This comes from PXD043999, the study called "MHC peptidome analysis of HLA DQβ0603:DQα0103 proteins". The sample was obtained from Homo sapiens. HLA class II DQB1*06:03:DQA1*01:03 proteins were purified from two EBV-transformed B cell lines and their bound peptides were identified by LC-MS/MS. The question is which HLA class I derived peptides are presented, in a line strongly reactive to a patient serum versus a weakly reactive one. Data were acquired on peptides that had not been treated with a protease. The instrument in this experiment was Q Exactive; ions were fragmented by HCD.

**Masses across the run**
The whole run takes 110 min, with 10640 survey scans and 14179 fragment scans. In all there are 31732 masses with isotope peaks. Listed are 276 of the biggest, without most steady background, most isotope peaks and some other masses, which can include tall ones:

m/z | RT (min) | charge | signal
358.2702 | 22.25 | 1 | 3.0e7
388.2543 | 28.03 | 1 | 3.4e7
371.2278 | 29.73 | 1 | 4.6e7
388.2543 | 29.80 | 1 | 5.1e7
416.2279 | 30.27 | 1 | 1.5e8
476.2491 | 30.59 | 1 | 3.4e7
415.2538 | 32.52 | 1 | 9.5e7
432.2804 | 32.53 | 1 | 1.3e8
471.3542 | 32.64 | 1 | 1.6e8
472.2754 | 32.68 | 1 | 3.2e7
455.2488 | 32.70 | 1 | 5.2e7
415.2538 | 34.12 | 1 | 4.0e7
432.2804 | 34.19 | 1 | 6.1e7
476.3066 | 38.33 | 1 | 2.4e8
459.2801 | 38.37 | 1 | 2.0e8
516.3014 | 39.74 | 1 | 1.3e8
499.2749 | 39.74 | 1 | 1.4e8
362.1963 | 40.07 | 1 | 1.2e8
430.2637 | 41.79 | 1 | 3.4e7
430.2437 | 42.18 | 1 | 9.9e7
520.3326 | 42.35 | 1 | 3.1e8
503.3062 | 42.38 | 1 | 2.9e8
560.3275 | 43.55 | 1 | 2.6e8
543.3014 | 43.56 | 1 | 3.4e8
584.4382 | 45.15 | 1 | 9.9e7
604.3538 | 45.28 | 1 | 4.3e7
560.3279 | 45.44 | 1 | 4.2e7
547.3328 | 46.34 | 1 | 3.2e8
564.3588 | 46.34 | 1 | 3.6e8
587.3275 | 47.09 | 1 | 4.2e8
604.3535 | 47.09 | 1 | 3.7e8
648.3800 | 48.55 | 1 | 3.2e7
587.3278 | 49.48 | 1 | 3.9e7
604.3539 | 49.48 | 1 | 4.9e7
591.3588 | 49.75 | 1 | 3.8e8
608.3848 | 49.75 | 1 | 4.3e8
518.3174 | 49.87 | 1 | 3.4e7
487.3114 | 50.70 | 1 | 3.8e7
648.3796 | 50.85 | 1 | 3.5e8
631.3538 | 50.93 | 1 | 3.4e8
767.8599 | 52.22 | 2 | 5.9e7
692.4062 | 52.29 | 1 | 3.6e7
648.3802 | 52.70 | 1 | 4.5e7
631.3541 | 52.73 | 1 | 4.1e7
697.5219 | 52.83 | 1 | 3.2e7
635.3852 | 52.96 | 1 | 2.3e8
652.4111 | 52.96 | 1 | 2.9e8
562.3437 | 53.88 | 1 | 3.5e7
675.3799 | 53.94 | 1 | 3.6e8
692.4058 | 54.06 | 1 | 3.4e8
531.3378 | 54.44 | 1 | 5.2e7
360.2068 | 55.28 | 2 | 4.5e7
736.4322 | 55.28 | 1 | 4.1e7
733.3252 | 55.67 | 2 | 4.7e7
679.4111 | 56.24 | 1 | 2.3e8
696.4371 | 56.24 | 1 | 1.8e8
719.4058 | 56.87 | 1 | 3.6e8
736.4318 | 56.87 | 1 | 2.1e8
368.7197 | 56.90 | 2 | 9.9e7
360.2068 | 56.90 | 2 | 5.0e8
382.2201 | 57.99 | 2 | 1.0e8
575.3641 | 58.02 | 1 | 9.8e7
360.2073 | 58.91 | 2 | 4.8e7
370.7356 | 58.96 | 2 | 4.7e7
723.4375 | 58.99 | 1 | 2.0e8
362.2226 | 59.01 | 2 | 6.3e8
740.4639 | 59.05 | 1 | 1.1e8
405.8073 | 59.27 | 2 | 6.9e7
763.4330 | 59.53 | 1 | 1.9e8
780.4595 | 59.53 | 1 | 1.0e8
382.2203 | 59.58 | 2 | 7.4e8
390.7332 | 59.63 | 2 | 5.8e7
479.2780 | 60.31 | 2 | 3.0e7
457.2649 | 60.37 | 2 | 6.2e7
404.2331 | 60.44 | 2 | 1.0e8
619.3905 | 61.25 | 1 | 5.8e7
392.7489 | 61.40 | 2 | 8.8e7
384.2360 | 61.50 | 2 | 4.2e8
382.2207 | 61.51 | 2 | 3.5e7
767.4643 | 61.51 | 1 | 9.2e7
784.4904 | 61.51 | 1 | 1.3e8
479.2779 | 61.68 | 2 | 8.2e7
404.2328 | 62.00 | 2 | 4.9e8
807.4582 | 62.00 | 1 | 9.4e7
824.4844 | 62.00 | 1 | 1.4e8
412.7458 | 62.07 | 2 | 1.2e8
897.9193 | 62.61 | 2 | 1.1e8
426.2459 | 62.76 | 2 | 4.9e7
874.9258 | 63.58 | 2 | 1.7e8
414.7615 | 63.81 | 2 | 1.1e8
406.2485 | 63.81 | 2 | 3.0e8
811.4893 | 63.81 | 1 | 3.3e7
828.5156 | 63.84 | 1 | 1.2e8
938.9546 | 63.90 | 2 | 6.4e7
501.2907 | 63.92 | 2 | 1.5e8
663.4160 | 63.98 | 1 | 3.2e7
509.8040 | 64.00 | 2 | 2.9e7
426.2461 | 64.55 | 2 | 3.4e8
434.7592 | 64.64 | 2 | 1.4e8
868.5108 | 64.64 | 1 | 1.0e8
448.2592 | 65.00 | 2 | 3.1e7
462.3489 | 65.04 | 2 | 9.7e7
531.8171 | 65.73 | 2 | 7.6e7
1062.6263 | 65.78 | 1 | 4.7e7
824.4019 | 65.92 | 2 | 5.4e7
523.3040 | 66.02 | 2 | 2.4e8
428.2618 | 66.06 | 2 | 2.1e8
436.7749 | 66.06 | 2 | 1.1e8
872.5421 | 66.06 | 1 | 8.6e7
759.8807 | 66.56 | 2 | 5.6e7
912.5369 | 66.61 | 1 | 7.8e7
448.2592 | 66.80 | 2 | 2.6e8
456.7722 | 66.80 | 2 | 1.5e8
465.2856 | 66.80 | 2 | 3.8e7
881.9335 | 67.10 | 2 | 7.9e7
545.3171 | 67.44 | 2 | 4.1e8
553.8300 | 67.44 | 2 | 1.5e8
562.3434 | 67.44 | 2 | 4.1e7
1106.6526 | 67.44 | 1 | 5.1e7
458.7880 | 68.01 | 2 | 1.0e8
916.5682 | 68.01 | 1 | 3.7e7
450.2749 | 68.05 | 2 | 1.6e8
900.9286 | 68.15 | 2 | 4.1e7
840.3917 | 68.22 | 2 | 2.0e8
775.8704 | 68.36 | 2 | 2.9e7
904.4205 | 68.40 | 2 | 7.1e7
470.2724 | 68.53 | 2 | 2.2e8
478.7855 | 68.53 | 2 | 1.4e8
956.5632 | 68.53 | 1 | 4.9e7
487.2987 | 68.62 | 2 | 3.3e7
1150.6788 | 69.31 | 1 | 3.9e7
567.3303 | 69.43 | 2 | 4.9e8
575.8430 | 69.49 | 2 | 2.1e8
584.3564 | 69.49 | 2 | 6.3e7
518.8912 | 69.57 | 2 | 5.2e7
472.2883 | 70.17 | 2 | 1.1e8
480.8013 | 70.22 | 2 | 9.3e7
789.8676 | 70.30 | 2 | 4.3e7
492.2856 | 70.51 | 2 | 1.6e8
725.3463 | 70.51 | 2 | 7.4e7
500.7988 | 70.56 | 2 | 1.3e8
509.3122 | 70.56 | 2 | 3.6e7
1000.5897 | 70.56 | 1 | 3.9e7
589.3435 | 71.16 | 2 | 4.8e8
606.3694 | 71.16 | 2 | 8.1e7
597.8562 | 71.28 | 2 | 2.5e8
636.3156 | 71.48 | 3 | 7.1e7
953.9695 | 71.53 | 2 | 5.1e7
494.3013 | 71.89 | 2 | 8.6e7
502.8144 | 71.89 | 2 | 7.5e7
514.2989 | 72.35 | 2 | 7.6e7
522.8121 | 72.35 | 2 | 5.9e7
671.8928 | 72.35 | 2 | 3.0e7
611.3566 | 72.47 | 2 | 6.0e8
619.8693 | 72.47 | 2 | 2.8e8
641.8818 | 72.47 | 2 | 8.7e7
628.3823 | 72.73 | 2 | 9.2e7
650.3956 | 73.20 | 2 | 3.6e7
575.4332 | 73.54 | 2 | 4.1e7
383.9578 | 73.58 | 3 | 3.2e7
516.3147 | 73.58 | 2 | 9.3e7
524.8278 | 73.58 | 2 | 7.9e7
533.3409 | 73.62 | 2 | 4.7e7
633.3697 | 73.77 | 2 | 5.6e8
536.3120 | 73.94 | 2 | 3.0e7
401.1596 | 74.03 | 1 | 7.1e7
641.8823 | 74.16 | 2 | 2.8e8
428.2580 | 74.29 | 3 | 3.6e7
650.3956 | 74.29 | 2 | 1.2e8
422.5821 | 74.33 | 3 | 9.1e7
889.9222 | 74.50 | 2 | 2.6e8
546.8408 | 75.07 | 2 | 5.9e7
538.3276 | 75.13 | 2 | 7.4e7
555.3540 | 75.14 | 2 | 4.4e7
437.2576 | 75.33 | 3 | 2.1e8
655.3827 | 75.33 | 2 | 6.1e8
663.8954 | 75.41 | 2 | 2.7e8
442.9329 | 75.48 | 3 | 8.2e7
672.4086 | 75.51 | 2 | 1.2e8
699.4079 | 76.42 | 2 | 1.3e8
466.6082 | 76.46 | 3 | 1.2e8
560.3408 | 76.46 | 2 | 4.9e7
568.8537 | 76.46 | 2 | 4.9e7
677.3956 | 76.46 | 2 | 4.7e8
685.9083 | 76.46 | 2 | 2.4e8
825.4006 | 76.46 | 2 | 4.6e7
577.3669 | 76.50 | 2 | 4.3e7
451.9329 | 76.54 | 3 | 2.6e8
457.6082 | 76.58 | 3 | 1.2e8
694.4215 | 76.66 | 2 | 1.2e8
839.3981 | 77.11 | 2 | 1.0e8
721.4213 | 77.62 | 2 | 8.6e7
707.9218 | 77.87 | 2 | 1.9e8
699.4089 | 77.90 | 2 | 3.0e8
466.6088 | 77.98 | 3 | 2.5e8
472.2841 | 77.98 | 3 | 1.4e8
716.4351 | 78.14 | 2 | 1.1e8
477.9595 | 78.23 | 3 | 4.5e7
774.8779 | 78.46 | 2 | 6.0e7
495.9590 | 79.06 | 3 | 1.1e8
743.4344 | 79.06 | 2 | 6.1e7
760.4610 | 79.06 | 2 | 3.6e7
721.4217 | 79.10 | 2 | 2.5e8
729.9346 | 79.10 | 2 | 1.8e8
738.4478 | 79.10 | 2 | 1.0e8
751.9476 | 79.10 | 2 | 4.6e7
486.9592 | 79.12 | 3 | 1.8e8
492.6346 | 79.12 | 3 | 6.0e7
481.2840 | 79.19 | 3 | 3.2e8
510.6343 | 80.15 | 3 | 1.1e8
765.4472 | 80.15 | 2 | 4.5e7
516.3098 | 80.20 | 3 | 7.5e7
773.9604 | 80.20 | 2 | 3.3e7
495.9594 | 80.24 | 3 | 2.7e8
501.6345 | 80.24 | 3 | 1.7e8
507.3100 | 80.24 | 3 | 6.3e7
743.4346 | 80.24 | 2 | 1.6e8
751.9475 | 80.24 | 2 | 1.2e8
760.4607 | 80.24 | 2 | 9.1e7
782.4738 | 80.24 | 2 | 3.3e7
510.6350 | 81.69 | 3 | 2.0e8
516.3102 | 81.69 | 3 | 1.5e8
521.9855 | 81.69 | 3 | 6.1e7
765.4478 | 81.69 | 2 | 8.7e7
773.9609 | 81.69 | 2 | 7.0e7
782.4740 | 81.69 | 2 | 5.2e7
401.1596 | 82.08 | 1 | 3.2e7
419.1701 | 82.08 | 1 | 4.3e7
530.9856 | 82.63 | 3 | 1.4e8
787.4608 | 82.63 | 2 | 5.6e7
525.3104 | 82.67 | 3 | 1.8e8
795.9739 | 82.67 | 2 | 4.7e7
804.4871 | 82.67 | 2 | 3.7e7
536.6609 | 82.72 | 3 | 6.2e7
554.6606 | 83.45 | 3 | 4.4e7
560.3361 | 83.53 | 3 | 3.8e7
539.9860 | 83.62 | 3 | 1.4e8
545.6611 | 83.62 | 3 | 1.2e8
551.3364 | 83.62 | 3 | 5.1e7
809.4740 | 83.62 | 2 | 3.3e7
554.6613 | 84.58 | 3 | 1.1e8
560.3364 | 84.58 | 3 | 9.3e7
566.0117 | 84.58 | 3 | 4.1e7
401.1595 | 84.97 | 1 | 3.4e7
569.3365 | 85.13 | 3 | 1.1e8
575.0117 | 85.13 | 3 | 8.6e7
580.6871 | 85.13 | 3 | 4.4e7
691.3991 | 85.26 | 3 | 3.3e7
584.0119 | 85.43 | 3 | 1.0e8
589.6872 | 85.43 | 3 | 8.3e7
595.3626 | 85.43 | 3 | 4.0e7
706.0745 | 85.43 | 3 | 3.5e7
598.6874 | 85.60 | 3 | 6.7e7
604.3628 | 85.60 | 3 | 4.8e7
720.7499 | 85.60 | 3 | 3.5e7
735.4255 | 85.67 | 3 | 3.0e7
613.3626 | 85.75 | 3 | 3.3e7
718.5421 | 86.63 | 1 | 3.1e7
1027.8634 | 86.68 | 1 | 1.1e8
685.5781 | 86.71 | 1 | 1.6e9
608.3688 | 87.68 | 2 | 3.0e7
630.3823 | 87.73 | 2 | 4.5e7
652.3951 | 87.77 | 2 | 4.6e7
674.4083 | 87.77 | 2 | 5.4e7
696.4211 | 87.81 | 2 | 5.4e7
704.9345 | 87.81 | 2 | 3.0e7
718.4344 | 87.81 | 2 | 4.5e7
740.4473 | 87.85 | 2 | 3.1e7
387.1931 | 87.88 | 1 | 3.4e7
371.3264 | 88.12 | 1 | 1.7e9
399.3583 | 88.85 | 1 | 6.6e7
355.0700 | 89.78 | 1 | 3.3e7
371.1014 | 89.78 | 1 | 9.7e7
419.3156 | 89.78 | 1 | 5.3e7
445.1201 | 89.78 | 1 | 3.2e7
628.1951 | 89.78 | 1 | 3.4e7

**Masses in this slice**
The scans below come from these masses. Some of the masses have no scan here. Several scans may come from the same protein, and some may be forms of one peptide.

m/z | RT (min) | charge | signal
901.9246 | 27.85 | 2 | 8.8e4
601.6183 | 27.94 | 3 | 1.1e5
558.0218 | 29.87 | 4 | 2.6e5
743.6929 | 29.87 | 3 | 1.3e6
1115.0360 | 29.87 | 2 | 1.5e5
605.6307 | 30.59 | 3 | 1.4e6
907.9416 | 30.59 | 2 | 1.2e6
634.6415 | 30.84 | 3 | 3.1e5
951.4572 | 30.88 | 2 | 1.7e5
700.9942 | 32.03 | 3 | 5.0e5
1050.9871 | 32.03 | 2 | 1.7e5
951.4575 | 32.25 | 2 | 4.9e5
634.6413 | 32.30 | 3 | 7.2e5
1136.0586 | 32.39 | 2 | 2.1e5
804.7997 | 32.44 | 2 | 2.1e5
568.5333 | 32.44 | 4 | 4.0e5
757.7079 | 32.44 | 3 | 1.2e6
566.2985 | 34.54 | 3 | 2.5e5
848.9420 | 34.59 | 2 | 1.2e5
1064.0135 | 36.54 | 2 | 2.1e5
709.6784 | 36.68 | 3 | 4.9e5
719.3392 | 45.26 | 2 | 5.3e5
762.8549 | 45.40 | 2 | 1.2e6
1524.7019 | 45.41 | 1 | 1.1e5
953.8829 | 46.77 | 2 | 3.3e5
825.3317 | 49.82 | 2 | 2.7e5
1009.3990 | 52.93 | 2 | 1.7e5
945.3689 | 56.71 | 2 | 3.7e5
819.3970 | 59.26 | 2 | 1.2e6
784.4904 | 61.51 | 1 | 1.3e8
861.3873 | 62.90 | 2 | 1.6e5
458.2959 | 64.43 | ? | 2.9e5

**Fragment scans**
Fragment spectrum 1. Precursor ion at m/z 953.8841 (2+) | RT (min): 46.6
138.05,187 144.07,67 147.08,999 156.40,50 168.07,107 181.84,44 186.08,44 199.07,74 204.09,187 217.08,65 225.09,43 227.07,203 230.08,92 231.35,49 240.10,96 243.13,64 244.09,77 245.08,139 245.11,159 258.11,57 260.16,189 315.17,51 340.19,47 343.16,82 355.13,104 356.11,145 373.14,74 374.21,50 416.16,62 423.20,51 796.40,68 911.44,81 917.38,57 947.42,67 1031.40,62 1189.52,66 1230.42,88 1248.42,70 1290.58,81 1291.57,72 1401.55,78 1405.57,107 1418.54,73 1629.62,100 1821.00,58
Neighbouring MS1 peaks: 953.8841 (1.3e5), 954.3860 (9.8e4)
Ion assignments: 147.08: y1+, 217.08: a2+, 227.07: b2-H2O+, 230.08: int(DGG), 240.10: int(EQ-H2O), 243.13: y2-NH3+, 244.09: int(QD), 245.08: b2+, 258.11: int(EQ), 260.16: y2+, 343.16: int(VADG), 355.13: int(DEQ-H2O), 356.11: b3-H2O+, 373.14: int(DEQ), 374.21: y4+, 423.20: int(DHVA), 796.40: y8+, 911.44: y9+, 1189.52: y11+, 1230.42: b10-H2O+, 1248.42: b10+, 1290.58: y12+, 1405.57: y13+, 1418.54: b12+, 1629.62: b15-H2O+
Leading candidate: EDEQDTDYDHVADGGLQ, probability 98%

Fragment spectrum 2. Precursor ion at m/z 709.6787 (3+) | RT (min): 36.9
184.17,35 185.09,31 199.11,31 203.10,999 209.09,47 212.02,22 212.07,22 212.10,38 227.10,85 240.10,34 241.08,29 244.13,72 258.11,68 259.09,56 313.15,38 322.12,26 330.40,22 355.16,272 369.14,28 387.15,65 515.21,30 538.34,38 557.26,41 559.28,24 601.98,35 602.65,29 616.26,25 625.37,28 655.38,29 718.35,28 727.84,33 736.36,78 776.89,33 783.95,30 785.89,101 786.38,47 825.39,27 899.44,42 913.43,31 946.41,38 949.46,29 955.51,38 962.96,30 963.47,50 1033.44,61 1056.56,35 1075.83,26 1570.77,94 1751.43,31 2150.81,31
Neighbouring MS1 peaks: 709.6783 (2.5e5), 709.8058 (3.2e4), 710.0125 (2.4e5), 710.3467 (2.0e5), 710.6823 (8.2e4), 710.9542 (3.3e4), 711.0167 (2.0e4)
Ion assignments: 185.09: y2-H2O+, 199.11: int(PE-CO), 203.10: y2+, 209.09: int(PE-H2O), 212.10: int(PN), 227.10: int(PE), 240.10: b3-H2O+, 241.08: int(EE-H2O), 244.13: int(KD), 258.11: b3+, 259.09: int(EE), 313.15: y3-H2O+, 355.16: int(PEQ), 369.14: b4-H2O+, 387.15: b4+, 515.21: b5+, 557.26: y5+, 616.26: b6+, 727.84: b14-NH3++, 736.36: b14++, 785.89: b15++, 946.41: b9+, 962.96: b18++, 963.47: b18++ M+1, 1033.44: b10+, 1570.77: b15+
Leading candidate: GAEEQTSKDSPNKVVPEQPS, probability 90%

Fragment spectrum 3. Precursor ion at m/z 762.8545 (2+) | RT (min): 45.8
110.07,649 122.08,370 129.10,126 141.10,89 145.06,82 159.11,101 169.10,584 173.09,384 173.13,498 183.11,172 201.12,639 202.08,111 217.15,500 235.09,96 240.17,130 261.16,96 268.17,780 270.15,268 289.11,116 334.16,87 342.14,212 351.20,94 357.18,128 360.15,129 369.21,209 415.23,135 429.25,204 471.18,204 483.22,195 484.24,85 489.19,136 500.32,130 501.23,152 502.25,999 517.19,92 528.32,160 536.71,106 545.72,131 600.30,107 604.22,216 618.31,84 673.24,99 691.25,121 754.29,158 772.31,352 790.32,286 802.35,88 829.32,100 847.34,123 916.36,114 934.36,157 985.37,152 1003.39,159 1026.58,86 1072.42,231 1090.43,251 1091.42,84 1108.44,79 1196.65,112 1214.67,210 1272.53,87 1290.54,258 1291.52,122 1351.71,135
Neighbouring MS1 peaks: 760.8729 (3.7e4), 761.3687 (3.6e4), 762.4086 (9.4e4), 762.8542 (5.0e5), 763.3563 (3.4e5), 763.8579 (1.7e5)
Ion assignments: 145.06: b2+, 202.08: b3+, 217.15: y2+, 289.11: b4+, 342.14: b5-H2O+, 360.15: b5+, 471.18: b6-H2O+, 489.19: b6+, 604.22: b7+, 673.24: b8-H2O+, 691.25: b8+, 772.31: b9-H2O+, 790.32: b9+, 829.32: b10-H2O+, 847.34: b10+, 916.36: b11-H2O+, 1003.39: b12-H2O+, 1090.43: b13-H2O+, 1108.44: b13+, 1290.54: b15-H2O+
Leading candidate: SGGSAEDSVGSSSVTVV, probability 99%

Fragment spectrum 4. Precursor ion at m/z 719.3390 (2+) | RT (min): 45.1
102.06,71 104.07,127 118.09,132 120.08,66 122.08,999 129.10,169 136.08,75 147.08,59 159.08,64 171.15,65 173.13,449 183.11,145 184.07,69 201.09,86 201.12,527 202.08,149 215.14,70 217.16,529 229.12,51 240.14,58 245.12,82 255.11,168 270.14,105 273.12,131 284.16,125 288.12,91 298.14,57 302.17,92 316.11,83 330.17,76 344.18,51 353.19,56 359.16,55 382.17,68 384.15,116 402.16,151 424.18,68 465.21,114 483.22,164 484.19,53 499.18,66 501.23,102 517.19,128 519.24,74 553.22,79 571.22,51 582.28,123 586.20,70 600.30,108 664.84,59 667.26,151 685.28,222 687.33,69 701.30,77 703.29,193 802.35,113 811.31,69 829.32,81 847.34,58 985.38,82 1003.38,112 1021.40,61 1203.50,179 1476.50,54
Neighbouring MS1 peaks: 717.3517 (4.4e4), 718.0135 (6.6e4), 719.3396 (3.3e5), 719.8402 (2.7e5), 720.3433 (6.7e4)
Compared with scan 3, the neutral mass is about 87.03 Da lighter. The peaks in common include scan 3's y2+. Shifted by that mass: that scan's b4+ to 202.08 (b3+ here), b5+ to 273.12 (b4+ here), b6+ to 402.16 (b5+ here), b7+ to 517.19 (b6+ here), b9+ to 703.29 (b8+ here).
Ion assignments: 102.06: imm(E), 118.09: y1+, 184.07: b3-H2O+, 202.08: b3+, 217.16: y2+, 245.12: a4+, 255.11: b4-H2O+, 273.12: b4+, 288.12: int(SAE), 316.11: int(AED), 384.15: b5-H2O+, 402.16: b5+, 499.18: b6-H2O+, 517.19: b6+, 586.20: b7-H2O+, 685.28: b8-H2O+, 703.29: b8+, 847.34: b10+, 1003.38: b12-H2O+, 1021.40: b12+, 1203.50: b14-H2O+
Leading candidate: GGSAEDSVGSSSVTVV, probability 99%

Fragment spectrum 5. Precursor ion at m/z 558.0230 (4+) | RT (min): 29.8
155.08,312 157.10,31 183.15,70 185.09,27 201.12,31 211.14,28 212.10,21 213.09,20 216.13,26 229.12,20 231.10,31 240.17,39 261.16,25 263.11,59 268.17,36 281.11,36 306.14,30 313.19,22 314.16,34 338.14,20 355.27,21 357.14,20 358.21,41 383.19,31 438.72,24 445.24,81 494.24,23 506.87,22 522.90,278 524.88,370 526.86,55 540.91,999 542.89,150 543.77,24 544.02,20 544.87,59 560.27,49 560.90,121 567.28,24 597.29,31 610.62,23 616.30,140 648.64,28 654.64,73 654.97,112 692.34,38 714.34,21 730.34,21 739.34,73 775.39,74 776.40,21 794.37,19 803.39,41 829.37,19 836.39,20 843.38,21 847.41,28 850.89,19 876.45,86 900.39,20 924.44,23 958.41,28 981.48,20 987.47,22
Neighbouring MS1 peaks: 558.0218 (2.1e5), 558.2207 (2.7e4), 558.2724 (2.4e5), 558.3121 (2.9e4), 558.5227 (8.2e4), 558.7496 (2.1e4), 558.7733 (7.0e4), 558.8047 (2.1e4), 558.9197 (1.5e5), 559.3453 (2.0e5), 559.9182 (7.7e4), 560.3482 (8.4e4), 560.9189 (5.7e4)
Ion assignments: 155.08: b2+, 240.17: a3+, 261.16: y2+, 268.17: b3+, 313.19: int(PSK), 357.14: int(DGPS), 358.21: y3+, 383.19: b4+, 438.72: y8++, 445.24: y4+, 494.24: y9-NH3++, 543.77: y21++++, 544.02: y21++++ M+1, 560.27: y5+, 567.28: y10++, 597.29: y17+++, 616.30: y18+++, 654.64: y19+++, 654.97: y19+++ M+1, 692.34: y20+++, 730.34: y14-H2O++, 739.34: y14++, 775.39: y7+, 803.39: y15++, 876.45: y8+, 987.47: y9-NH3+
Leading candidate: GPIDGPSKSGAEEQTSKDSPNK, probability 99%

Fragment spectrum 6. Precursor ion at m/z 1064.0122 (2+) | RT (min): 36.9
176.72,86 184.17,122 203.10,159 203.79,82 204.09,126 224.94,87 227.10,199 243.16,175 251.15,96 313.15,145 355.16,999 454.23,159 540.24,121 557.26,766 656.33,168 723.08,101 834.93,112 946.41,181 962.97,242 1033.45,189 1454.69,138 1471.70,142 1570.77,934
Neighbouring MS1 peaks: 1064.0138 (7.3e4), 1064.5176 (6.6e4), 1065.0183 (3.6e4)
The same neutral mass as scan 2, in a different charge state and at about the same time. The peaks in common include that scan's b9+, b10+, b15+, b18++, y2+ and y5+.
Ion assignments: 203.10: y2+, 227.10: int(PE), 313.15: y3-H2O+, 355.16: int(PEQ), 454.23: int(VPEQ), 540.24: y5-NH3+, 557.26: y5+, 656.33: y6+, 946.41: b9+, 962.97: b18++, 1033.45: b10+, 1454.69: b14-NH3+, 1471.70: b14+, 1570.77: b15+
Leading candidate: GAEEQTSKDSPNKVVPEQPS, probability 90%

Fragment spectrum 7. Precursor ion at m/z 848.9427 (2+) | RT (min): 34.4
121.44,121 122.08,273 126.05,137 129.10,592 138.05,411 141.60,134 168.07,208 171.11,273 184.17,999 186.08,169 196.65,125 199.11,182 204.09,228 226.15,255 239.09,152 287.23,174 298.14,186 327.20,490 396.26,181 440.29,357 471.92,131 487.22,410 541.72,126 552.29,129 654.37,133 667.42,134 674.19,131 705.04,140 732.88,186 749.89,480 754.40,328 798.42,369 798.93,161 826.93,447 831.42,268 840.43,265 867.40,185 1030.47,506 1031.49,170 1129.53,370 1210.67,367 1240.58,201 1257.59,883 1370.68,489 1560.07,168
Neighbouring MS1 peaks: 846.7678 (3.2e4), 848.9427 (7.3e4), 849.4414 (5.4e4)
Ion assignments: 171.11: a2+, 199.11: b2+, 226.15: int(PK), 298.14: int(PAE), 327.20: b3+, 440.29: b4+, 487.22: y5+, 654.37: b11++, 667.42: b6+, 749.89: y13++, 754.40: b13++, 798.42: y14++, 840.43: parent-NH3++, 867.40: y8+, 1030.47: y9+, 1129.53: y10+, 1210.67: b10+, 1240.58: y11-NH3+, 1257.59: y11+, 1370.68: y12+
Leading candidate: TPKIQVYSRHPAENG, probability 99%

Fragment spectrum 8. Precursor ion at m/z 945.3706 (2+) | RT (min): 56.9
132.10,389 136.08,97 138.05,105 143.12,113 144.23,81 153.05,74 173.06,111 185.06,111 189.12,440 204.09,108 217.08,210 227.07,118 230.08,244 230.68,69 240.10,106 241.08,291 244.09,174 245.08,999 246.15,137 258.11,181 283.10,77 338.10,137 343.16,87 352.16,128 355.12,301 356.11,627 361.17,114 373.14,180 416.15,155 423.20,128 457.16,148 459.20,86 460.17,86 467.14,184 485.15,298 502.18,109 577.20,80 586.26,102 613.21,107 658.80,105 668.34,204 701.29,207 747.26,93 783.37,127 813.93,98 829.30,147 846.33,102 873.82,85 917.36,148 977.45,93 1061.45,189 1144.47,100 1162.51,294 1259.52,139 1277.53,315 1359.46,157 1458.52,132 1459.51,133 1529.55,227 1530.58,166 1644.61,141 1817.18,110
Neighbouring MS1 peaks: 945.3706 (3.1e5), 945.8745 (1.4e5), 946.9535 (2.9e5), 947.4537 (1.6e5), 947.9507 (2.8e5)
Ion assignments: 132.10: y1+, 136.08: imm(Y), 173.06: int(DG), 189.12: y2+, 217.08: int(DT), 227.07: int(ED-H2O), 230.08: int(DGG), 240.10: int(EQ-H2O), 241.08: b2+, 244.09: int(QD), 245.08: int(ED), 246.15: y3+, 258.11: int(EQ), 338.10: b3-H2O+, 343.16: y4-H2O+, 352.16: int(DHV), 355.12: int(DEQ-H2O), 356.11: b3+, 361.17: y4+, 373.14: int(DEQ), 416.15: int(YDH), 423.20: int(DHVA), 457.16: a4+, 467.14: b4-H2O+, 485.15: b4+, 502.18: int(EDEQ), 613.21: b5+, 668.34: y7+, 783.37: y8+, 829.30: b7+, 1061.45: y10+, 1144.47: y11-H2O+, 1162.51: y11+, 1259.52: y12-H2O+, 1277.53: y12+, 1359.46: b11+, 1458.52: b12+, 1529.55: b13+, 1644.61: b14+
Leading candidate: (pyro)-QEDEQDTDYDHVADGGL, probability 99%

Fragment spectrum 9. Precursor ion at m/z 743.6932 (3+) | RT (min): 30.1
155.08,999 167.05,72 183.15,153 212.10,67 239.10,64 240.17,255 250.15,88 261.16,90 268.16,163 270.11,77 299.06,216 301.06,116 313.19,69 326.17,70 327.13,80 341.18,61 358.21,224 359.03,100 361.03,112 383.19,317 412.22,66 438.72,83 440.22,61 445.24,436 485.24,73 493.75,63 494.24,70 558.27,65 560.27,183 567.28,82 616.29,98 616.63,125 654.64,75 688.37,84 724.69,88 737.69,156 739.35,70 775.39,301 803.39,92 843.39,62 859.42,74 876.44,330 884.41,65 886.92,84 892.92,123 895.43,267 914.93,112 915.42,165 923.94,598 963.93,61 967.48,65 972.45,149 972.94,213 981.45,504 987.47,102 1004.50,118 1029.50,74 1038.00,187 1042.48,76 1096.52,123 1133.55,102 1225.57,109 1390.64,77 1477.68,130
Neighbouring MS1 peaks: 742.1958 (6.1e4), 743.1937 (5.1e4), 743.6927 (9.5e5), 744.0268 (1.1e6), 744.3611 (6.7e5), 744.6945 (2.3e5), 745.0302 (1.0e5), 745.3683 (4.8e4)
The same neutral mass as scan 5, at another charge and at about the same time. Recurring here: scan 5's y5+, y7+, y8+, y8++, y10++, y14++, y15++ and y19+++.
Ion assignments: 155.08: b2+, 212.10: int(PN), 240.17: a3+, 250.15: b3-H2O+, 261.16: y2+, 268.16: b3+, 270.11: int(DGP), 313.19: int(PSK), 326.17: int(PID), 341.18: y3-NH3+, 358.21: y3+, 383.19: b4+, 412.22: a5+, 438.72: y8++, 440.22: b5+, 445.24: y4+, 493.75: y9-H2O++, 494.24: y9-NH3++, 558.27: y10-H2O++, 560.27: y5+, 567.28: y10++, 654.64: y19+++, 688.37: y6+, 724.69: y21+++, 737.69: parent-H2O+++, 739.35: y14++, 775.39: y7+, 803.39: y15++, 859.42: y8-NH3+, 876.44: y8+, 884.41: b18-NH3++, 886.92: y17-NH3++, 892.92: b18++, 895.43: y17++, 914.93: y18-H2O++, 915.42: y18-NH3++, 923.94: y18++, 967.48: b11+, 972.45: y19-H2O++, 972.94: y19-NH3++, 981.45: y19++, 987.47: y9-NH3+, 1004.50: y9+, 1029.50: y20-NH3++, 1038.00: y20++, 1096.52: b12+, 1133.55: y10+, 1225.57: b13+, 1390.64: y13+, 1477.68: y14+
Leading candidate: GPIDGPSKSGAEEQTSKDSPNK, probability 99%

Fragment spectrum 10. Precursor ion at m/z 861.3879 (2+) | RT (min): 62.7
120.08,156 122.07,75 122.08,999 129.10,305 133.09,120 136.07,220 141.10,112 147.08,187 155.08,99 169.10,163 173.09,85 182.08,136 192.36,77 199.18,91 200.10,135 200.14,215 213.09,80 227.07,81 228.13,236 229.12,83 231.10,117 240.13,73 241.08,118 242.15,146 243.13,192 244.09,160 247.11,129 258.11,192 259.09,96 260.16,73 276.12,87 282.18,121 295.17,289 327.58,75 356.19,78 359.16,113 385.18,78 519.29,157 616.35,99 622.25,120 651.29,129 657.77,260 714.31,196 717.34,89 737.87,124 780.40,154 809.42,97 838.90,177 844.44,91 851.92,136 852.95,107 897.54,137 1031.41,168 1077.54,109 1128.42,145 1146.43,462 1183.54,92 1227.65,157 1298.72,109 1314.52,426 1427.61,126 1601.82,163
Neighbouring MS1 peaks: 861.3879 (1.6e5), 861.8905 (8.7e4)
Ion assignments: 136.07: imm(Y), 182.08: y1+, 227.07: b2-NH3+, 244.09: b2+, 282.18: int(PAL), 295.17: y2+, 622.25: b11++, 657.77: b12++, 714.31: b13++, 1031.41: b9+, 1128.42: b10-H2O+, 1146.43: b10+, 1314.52: b12+, 1427.61: b13+
Leading candidate: DQGYEHTAEDPALLY, probability 98%

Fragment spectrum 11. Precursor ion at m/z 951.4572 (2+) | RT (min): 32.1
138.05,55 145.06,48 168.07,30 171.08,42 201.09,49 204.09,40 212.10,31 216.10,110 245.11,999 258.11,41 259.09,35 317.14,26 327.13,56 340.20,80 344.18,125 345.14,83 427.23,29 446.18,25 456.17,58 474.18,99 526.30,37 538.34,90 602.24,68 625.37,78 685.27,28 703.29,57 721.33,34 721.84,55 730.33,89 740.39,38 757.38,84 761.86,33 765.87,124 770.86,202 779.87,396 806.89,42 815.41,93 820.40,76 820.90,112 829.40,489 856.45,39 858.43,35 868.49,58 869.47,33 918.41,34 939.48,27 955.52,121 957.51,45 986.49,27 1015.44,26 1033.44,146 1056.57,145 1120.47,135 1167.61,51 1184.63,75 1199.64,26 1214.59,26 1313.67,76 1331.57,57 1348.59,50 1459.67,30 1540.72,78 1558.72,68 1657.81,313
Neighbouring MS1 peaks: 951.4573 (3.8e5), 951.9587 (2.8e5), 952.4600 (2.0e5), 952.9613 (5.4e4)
Ion assignments: 145.06: b2+, 201.09: int(AE), 212.10: int(PN), 216.10: b3+, 245.11: y2+, 258.11: int(EQ), 259.09: int(EE), 317.14: a4+, 327.13: b4-H2O+, 340.20: int(PNK), 344.18: y3+, 345.14: b4+, 427.23: int(SPNK), 456.17: b5-H2O+, 474.18: b5+, 538.34: int(PNKVV), 602.24: b6+, 685.27: b7-H2O+, 703.29: b7+, 721.33: b14-H2O++, 721.84: b14-H2O++ M+1, 730.33: b14++, 770.86: b15-H2O++, 779.87: b15++, 820.40: b16-H2O++, 820.90: b16-NH3++, 829.40: b16++, 869.47: y8+, 918.41: b9+, 1015.44: b10-H2O+, 1033.44: b10+, 1120.47: b11+, 1199.64: y11+, 1331.57: b13+, 1459.67: b14+, 1540.72: b15-H2O+, 1558.72: b15+, 1657.81: b16+
Leading candidate: SGAEEQTSKDSPNKVVPE, probability 99%

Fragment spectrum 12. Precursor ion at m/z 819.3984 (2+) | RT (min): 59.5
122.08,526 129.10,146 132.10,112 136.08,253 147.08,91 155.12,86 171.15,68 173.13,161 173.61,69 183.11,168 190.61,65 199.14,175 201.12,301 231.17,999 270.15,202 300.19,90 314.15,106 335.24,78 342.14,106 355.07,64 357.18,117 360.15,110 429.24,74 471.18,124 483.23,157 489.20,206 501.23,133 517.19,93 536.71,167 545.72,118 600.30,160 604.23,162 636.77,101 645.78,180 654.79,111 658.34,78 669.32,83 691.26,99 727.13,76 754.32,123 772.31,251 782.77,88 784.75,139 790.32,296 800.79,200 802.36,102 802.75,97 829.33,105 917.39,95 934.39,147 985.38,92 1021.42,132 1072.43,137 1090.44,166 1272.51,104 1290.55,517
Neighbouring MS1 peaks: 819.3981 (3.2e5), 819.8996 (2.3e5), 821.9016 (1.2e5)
Compared with scan 3, the neutral mass is about 113.09 Da heavier. Recurring here: scan 3's b5+, b6+, b7+, b8+ and b9+.
Ion assignments: 132.10: y1+, 231.17: y2+, 342.14: b5-H2O+, 360.15: b5+, 471.18: b6-H2O+, 489.20: b6+, 604.23: b7+, 691.26: b8+, 772.31: b9-H2O+, 790.32: b9+, 829.33: b10-H2O+, 934.39: b11+, 1021.42: b12+, 1090.44: b13-H2O+, 1290.55: b15-H2O+
Leading candidate: SGGSAEDSVGSSSVTVVL, probability 99%

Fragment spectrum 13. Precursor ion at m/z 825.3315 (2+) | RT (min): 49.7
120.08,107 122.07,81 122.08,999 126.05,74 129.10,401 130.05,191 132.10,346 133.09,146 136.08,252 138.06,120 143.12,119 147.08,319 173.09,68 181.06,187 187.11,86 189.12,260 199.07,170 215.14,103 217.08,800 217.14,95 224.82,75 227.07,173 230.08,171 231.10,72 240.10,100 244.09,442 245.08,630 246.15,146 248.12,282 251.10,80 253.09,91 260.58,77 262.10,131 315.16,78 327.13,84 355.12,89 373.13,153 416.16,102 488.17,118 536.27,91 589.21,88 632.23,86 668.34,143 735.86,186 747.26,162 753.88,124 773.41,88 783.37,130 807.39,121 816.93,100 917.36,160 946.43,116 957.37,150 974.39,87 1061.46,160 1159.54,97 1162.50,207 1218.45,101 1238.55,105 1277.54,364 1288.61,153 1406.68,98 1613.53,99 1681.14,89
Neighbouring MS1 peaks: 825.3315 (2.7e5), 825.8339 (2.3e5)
Against scan 8, this peptide measures about 240.08 Da lighter. Recurring here: scan 8's y1+, y2+, y3+, y7+, y8+, y10+, y11+ and y12+. Moved by the same mass: that scan's b4+ to 245.08 (b2+ here), b5+ to 373.13 (b3+ here), b7+ to 589.21 (b5+ here), b12+ to 1218.45 (b10+ here).
Ion assignments: 132.10: y1+, 136.08: imm(Y), 189.12: y2+, 217.08: a2+, 227.07: b2-H2O+, 230.08: int(DGG), 244.09: int(ADG), 245.08: b2+, 246.15: y3+, 355.12: b3-H2O+, 373.13: b3+, 416.16: int(YDH), 488.17: b4+, 589.21: b5+, 668.34: y7+, 783.37: y8+, 946.43: y9+, 1061.46: y10+, 1162.50: y11+, 1218.45: b10+, 1277.54: y12+
Leading candidate: DEQDTDYDHVADGGL, probability 99%

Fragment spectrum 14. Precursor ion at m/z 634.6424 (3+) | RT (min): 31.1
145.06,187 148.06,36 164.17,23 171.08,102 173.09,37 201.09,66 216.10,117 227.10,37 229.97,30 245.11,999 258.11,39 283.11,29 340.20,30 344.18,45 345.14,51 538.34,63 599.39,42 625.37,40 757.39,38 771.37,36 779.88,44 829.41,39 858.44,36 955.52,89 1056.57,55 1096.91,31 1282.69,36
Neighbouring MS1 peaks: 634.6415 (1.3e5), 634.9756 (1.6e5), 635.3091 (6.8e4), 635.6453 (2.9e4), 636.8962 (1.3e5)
The same neutral mass as scan 11, at another charge. Shared peaks include that scan's b2+, b3+, b4+, b16++, y2+ and y3+.
Ion assignments: 145.06: b2+, 148.06: y1+, 173.09: int(AE-CO), 201.09: int(AE), 216.10: b3+, 227.10: y2-H2O+, 245.11: y2+, 258.11: int(EQ), 340.20: int(PNK), 344.18: y3+, 345.14: b4+, 829.41: b16++
Leading candidate: SGAEEQTSKDSPNKVVPE, probability 90%

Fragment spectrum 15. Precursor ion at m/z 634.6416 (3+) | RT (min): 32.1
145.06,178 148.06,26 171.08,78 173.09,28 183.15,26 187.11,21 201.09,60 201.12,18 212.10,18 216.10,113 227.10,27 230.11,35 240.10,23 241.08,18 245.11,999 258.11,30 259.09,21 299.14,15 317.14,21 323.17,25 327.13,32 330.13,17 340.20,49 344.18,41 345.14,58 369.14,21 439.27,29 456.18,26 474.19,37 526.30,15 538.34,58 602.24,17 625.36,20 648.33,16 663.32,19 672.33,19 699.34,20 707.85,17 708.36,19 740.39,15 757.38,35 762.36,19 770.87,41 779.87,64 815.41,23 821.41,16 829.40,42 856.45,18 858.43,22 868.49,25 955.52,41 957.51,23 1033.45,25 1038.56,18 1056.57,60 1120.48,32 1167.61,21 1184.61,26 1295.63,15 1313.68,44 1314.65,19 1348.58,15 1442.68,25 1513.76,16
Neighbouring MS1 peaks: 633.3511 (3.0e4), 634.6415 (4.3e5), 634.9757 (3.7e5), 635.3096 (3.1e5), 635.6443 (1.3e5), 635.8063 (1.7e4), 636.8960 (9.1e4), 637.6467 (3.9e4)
Same precursor as scan 14. Shared peaks include that scan's b2+, b3+, b4+, b16++, y1+, y2+ and y3+.
Ion assignments: 145.06: b2+, 148.06: y1+, 173.09: int(AE-CO), 201.09: int(AE), 212.10: int(PN), 216.10: b3+, 227.10: y2-H2O+, 230.11: int(QT), 240.10: int(EQ-H2O), 241.08: int(EE-H2O), 245.11: y2+, 258.11: int(EQ), 259.09: int(EE), 299.14: int(SPN), 317.14: a4+, 327.13: b4-H2O+, 330.13: int(AEE), 340.20: int(PNK), 344.18: y3+, 345.14: b4+, 439.27: int(PNKV), 456.18: b5-H2O+, 474.19: b5+, 538.34: int(PNKVV), 602.24: b6+, 770.87: b15-H2O++, 779.87: b15++, 829.40: b16++, 1033.45: b10+, 1120.48: b11+
Leading candidate: SGAEEQTSKDSPNKVVPE, probability 99%

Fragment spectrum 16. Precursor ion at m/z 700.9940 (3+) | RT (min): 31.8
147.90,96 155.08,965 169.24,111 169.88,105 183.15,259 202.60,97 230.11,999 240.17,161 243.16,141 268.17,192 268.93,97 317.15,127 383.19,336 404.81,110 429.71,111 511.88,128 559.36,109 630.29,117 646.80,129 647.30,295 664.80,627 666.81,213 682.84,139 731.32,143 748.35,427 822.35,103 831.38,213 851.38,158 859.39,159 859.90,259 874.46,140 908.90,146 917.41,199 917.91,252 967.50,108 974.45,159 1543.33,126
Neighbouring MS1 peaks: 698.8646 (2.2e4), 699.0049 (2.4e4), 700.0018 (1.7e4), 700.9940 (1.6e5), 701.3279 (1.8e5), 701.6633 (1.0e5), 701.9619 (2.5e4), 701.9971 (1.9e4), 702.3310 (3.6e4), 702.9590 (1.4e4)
Compared with scan 9, the neutral mass is about 128.10 Da lighter. Shared peaks include scan 9's b2+, b3+, b4+ and b11+. Moved by the same mass, divided by the ion's charge: scan 9's y3+ to 230.11 (y2+ here), y4+ to 317.15 (y3+ here), y7+ to 647.30 (y6+ here), y8+ to 748.35 (y7+ here), y17++ to 831.38 (y16++ here).
Ion assignments: 155.08: b2+, 230.11: y2+, 240.17: a3+, 268.17: b3+, 317.15: y3+, 383.19: b4+, 429.71: y8-H2O++, 647.30: y6+, 731.32: y7-NH3+, 748.35: y7+, 831.38: y16++, 851.38: y17-NH3++, 859.39: y8-NH3+, 859.90: y17++, 908.90: y18-NH3++, 917.41: y18++, 967.50: b11+
Leading candidate: GPIDGPSKSGAEEQTSKDSPN, probability 90%

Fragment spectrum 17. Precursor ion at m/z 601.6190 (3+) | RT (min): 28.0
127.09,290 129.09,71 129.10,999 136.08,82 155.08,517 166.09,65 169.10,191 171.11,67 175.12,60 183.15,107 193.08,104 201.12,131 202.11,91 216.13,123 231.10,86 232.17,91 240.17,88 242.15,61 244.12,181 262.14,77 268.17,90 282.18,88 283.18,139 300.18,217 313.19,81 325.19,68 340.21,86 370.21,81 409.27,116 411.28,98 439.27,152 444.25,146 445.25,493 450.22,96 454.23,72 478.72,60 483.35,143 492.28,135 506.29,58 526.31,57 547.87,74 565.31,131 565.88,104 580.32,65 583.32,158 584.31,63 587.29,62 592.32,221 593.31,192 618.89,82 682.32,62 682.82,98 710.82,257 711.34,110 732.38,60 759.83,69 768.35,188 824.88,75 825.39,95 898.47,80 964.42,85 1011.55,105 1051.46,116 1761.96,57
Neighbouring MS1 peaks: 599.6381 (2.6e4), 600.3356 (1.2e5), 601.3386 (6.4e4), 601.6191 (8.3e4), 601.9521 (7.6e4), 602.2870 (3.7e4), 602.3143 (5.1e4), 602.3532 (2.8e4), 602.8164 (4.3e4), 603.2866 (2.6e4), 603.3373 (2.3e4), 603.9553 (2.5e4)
Relative to scan 16, the neutral mass is about 298.12 Da lighter. Shared peaks include that scan's b2+ and b3+. Moved by the same mass, divided by the ion's charge: that scan's y7+ to 450.22 (y4+ here), y16++ to 682.32 (y13++ here), y18++ to 768.35 (y15++ here).
Ion assignments: 127.09: a2+, 155.08: b2+, 166.09: y3-H2O++, 240.17: a3+, 262.14: y2+, 268.17: b3+, 313.19: int(PSK), 450.22: y4+, 682.32: y13++, 682.82: y13++ M+1, 710.82: y14++, 759.83: y15-NH3++, 768.35: y15++, 824.88: y16++, 964.42: y9+, 1051.46: y10+
Leading candidate: GPIDGPSKSGAEEQTSKD, probability 90%

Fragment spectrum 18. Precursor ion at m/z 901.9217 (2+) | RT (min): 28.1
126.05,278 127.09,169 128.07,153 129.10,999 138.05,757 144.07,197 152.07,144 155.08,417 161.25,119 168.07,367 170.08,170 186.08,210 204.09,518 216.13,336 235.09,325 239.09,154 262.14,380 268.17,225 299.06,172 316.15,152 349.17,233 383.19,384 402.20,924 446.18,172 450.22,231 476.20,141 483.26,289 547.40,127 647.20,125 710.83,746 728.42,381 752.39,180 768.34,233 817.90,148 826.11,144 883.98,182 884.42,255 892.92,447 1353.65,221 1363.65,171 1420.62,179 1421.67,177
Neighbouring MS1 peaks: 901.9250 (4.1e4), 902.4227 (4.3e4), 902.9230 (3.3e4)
Same neutral mass as scan 17, at another charge and at about the same time. Shared peaks include that scan's b2+, b3+, y2+, y4+, y14++ and y15++.
Ion assignments: 127.09: a2+, 155.08: b2+, 262.14: y2+, 268.17: b3+, 349.17: y3+, 383.19: b4+, 450.22: y4+, 710.83: y14++, 752.39: b8+, 768.34: y15++, 892.92: parent-H2O++, 1353.65: b14+, 1363.65: y13+
Leading candidate: GPIDGPSKSGAEEQTSKD, probability 90%

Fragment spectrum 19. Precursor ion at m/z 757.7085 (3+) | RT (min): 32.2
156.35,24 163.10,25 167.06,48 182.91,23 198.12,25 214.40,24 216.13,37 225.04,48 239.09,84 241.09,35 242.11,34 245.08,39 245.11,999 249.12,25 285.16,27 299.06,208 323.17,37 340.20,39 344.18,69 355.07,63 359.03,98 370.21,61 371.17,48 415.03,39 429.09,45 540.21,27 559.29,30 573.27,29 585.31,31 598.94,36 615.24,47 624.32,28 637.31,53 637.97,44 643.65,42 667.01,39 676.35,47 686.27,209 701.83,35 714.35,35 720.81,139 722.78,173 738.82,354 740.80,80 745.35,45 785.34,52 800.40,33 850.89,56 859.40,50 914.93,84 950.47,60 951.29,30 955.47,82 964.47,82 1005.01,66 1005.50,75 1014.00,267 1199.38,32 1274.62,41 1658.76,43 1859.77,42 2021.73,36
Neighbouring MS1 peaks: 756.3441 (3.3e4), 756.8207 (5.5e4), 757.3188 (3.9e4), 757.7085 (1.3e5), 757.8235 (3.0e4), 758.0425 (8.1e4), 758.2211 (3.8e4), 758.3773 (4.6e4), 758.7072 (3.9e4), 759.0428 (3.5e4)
Compared with scan 14, the neutral mass is about 369.20 Da heavier. The peaks in common include scan 14's y2+ and y3+. Moved by the same mass, divided by the ion's charge: that scan's b3+ to 585.31 (b7+ here), b4+ to 714.35 (b8+ here), b16++ to 1014.00 (b20++ here).
Ion assignments: 198.12: int(SK-H2O), 216.13: int(SK), 242.11: b3+, 245.11: y2+, 249.12: b6-NH3++, 344.18: y3+, 370.21: b4+, 585.31: b7+, 701.83: b14++, 714.35: b8+, 745.35: b15++, 850.89: b17++, 914.93: b18++, 955.47: b19-H2O++, 964.47: b19++, 1005.01: b20-H2O++, 1005.50: b20-NH3++, 1014.00: b20++
Leading candidate: GPSKSGAEEQTSKDSPNKVVPE, probability 90%

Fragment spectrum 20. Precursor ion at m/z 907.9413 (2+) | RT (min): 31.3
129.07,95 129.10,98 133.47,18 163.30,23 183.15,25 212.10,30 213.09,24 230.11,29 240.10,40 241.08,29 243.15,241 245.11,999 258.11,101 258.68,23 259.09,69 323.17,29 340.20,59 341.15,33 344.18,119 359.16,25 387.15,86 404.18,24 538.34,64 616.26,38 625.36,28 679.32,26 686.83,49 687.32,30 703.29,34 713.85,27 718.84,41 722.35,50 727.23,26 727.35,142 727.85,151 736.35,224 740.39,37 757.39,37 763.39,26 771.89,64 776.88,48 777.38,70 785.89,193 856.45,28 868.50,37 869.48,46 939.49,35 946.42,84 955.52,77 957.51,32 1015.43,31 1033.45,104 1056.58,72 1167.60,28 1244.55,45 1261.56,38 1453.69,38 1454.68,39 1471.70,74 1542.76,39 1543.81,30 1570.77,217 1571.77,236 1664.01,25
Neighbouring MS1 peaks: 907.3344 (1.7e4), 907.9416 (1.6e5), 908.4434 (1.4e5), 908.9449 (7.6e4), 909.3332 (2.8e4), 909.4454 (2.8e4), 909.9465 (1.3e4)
Compared with scan 11, the neutral mass is about 87.03 Da lighter. Recurring here: that scan's y2+, y3+ and y8+. Shifted by that mass: that scan's b3+ to 129.07 (b2+ here), b4+ to 258.11 (b3+ here), b5+ to 387.15 (b4+ here), b7+ to 616.26 (b6+ here), b10+ to 946.42 (b9+ here).
Ion assignments: 129.07: b2+, 212.10: int(PN), 230.11: a3+, 240.10: b3-H2O+, 241.08: int(EE-H2O), 245.11: y2+, 258.11: b3+, 259.09: int(EE), 340.20: int(PNK), 344.18: y3+, 359.16: a4+, 387.15: b4+, 538.34: int(PNKVV), 616.26: b6+, 686.83: b13++, 703.29: b7+, 727.35: b14-H2O++, 727.85: b14-NH3++, 736.35: b14++, 776.88: b15-H2O++, 777.38: b15-NH3++, 785.89: b15++, 869.48: y8+, 946.42: b9+, 1015.43: b10-H2O+, 1033.45: b10+, 1244.55: b12+, 1453.69: b14-H2O+, 1454.68: b14-NH3+, 1471.70: b14+, 1570.77: b15+, 1571.77: b15+ M+1
Leading candidate: GAEEQTSKDSPNKVVPE, probability 99%

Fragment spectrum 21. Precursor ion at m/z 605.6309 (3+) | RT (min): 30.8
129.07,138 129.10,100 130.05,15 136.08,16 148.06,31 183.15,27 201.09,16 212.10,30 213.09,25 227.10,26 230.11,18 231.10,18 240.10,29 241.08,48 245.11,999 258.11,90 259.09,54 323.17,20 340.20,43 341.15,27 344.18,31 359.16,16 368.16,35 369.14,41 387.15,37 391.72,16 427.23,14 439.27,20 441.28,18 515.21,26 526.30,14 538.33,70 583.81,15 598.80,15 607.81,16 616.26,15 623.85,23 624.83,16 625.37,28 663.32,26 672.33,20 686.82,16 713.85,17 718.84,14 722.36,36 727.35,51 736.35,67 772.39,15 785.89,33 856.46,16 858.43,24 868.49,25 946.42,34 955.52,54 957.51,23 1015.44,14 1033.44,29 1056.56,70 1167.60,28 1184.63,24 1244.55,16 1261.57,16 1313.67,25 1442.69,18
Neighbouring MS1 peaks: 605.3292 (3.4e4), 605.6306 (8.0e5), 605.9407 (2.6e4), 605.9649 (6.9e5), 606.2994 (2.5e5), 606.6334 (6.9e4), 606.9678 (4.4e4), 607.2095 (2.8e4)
Same neutral mass as scan 20, in a different charge state. Recurring here: scan 20's b9+, b10+, b12+, b13++, b14++, b15++, y2+ and y3+.
Ion assignments: 129.07: b2+, 130.05: y1-H2O+, 148.06: y1+, 201.09: int(AE), 212.10: int(PN), 227.10: y2-H2O+, 230.11: a3+, 231.10: int(EE-CO), 240.10: b3-H2O+, 241.08: int(EE-H2O), 245.11: y2+, 258.11: b3+, 259.09: int(EE), 340.20: int(PNK), 344.18: y3+, 359.16: a4+, 369.14: b4-H2O+, 387.15: b4+, 391.72: y7++, 427.23: int(SPNK), 439.27: int(PNKV), 441.28: int(NKVV), 515.21: b5+, 538.33: int(PNKVV), 616.26: b6+, 686.82: b13++, 727.35: b14-H2O++, 736.35: b14++, 785.89: b15++, 946.42: b9+, 1015.44: b10-H2O+, 1033.44: b10+, 1244.55: b12+
Leading candidate: GAEEQTSKDSPNKVVPE, probability 99%

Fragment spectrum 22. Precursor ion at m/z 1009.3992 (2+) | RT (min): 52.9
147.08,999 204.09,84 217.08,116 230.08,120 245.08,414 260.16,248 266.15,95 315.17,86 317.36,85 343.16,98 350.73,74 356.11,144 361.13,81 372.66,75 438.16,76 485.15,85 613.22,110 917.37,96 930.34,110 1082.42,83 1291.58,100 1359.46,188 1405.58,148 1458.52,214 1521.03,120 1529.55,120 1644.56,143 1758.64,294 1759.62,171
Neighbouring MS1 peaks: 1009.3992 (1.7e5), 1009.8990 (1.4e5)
Relative to scan 8, this peptide measures about 128.06 Da heavier. Shared peaks include that scan's b3+, b4+, b5+, b11+, b12+ and b13+. Shifted by that mass: scan 8's y1+ to 260.16 (y2+ here), y12+ to 1405.58 (y13+ here).
Ion assignments: 147.08: y1+, 217.08: int(DT), 230.08: int(DGG), 245.08: int(ED), 260.16: y2+, 343.16: int(VADG), 356.11: b3+, 485.15: b4+, 613.22: b5+, 1359.46: b11+, 1405.58: y13+, 1458.52: b12+, 1529.55: b13+, 1644.56: b14+, 1758.64: b16+
Leading candidate: (pyro)-QEDEQDTDYDHVADGGLQ, probability 99%

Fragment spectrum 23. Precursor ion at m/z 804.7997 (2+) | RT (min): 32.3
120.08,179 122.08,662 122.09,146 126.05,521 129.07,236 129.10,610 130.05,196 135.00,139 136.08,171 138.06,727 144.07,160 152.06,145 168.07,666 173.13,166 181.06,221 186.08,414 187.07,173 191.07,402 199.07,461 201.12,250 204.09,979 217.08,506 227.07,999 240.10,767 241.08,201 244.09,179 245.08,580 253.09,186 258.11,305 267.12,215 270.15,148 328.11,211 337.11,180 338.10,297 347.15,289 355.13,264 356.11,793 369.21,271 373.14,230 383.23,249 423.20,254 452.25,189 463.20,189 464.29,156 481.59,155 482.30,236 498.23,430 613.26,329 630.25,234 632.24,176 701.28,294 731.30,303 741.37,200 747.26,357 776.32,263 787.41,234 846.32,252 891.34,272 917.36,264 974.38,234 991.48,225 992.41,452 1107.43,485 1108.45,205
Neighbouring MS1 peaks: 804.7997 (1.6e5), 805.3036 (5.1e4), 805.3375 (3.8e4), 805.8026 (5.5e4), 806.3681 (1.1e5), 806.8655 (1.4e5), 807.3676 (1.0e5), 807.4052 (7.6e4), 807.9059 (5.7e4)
Against scan 1, this peptide measures about 298.17 Da lighter. The peaks in common include that scan's b2+. Moved by the same mass: that scan's y8+ to 498.23 (y5+ here), y9+ to 613.26 (y6+ here), y11+ to 891.34 (y8+ here).
Ion assignments: 136.08: imm(Y), 191.07: y2+, 217.08: a2+, 227.07: b2-H2O+, 244.09: y3-H2O+, 245.08: b2+, 355.13: int(DEQ-H2O), 356.11: b3-H2O+, 373.14: int(DEQ), 423.20: int(DHVA), 498.23: y5+, 613.26: y6+, 776.32: y7+, 891.34: y8+, 974.38: y9-H2O+, 1107.43: y10+
Leading candidate: EDEQDTDYDHVADG, probability 99%

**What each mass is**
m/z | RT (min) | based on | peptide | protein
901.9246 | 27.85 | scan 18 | GPIDGPSKSGAEEQTSKD | TGOLN2
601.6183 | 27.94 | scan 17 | GPIDGPSKSGAEEQTSKD | TGOLN2
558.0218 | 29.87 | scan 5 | GPIDGPSKSGAEEQTSKDSPNK | TGOLN2
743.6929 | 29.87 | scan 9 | GPIDGPSKSGAEEQTSKDSPNK | TGOLN2
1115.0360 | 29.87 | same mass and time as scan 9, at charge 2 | GPIDGPSKSGAEEQTSKDSPNK | TGOLN2
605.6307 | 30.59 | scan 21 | GAEEQTSKDSPNKVVPE | TGOLN2
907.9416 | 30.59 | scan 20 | GAEEQTSKDSPNKVVPE | TGOLN2
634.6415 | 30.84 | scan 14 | SGAEEQTSKDSPNKVVPE | TGOLN2
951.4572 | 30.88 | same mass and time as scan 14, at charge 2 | SGAEEQTSKDSPNKVVPE | TGOLN2
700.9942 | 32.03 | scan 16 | GPIDGPSKSGAEEQTSKDSPN | TGOLN2
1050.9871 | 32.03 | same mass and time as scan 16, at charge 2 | GPIDGPSKSGAEEQTSKDSPN | TGOLN2
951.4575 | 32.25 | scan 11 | SGAEEQTSKDSPNKVVPE | TGOLN2
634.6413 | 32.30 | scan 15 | SGAEEQTSKDSPNKVVPE | TGOLN2
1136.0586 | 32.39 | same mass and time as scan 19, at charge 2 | GPSKSGAEEQTSKDSPNKVVPE | TGOLN2
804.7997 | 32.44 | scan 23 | EDEQDTDYDHVADG | PTPRCAP
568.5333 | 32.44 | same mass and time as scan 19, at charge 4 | GPSKSGAEEQTSKDSPNKVVPE | TGOLN2
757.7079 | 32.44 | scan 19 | GPSKSGAEEQTSKDSPNKVVPE | TGOLN2
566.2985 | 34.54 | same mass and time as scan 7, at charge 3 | TPKIQVYSRHPAENG | B2M
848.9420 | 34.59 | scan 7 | TPKIQVYSRHPAENG | B2M
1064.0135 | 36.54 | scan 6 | GAEEQTSKDSPNKVVPEQPS | TGOLN2
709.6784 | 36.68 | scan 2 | GAEEQTSKDSPNKVVPEQPS | TGOLN2
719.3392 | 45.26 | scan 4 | GGSAEDSVGSSSVTVV | PTPRCAP
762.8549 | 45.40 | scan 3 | SGGSAEDSVGSSSVTVV | PTPRCAP
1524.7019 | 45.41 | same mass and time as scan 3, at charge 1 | SGGSAEDSVGSSSVTVV | PTPRCAP
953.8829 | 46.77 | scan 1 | EDEQDTDYDHVADGGLQ | PTPRCAP
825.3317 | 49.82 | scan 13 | DEQDTDYDHVADGGL | PTPRCAP
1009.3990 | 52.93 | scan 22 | (pyro)-QEDEQDTDYDHVADGGLQ | PTPRCAP
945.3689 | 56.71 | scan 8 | (pyro)-QEDEQDTDYDHVADGGL | PTPRCAP
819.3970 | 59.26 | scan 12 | SGGSAEDSVGSSSVTVVL | PTPRCAP
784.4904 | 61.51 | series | likely a PEG-type polymer or detergent, one of a series with steps of C2H4O | -
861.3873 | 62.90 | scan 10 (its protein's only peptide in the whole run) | DQGYEHTAEDPALLY | POMGNT1 (rests on one peptide)
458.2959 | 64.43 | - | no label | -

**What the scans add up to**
- Scans 1, 3, 4, 8, 12, 13, 22 and 23: 8 peptides of Protein tyrosine phosphatase receptor type C-associated protein (PTPRCAP, Q14761). These scans cover residues 21-38 and 107-124 of its 206 residues.
- Scans 2, 5, 6, 9, 11, 14, 15, 16, 17, 18, 19, 20 and 21: 7 peptides of Trans-Golgi network integral membrane protein 2 (TGOLN2, O43493). These scans cover residues 230-258 of its 437 residues.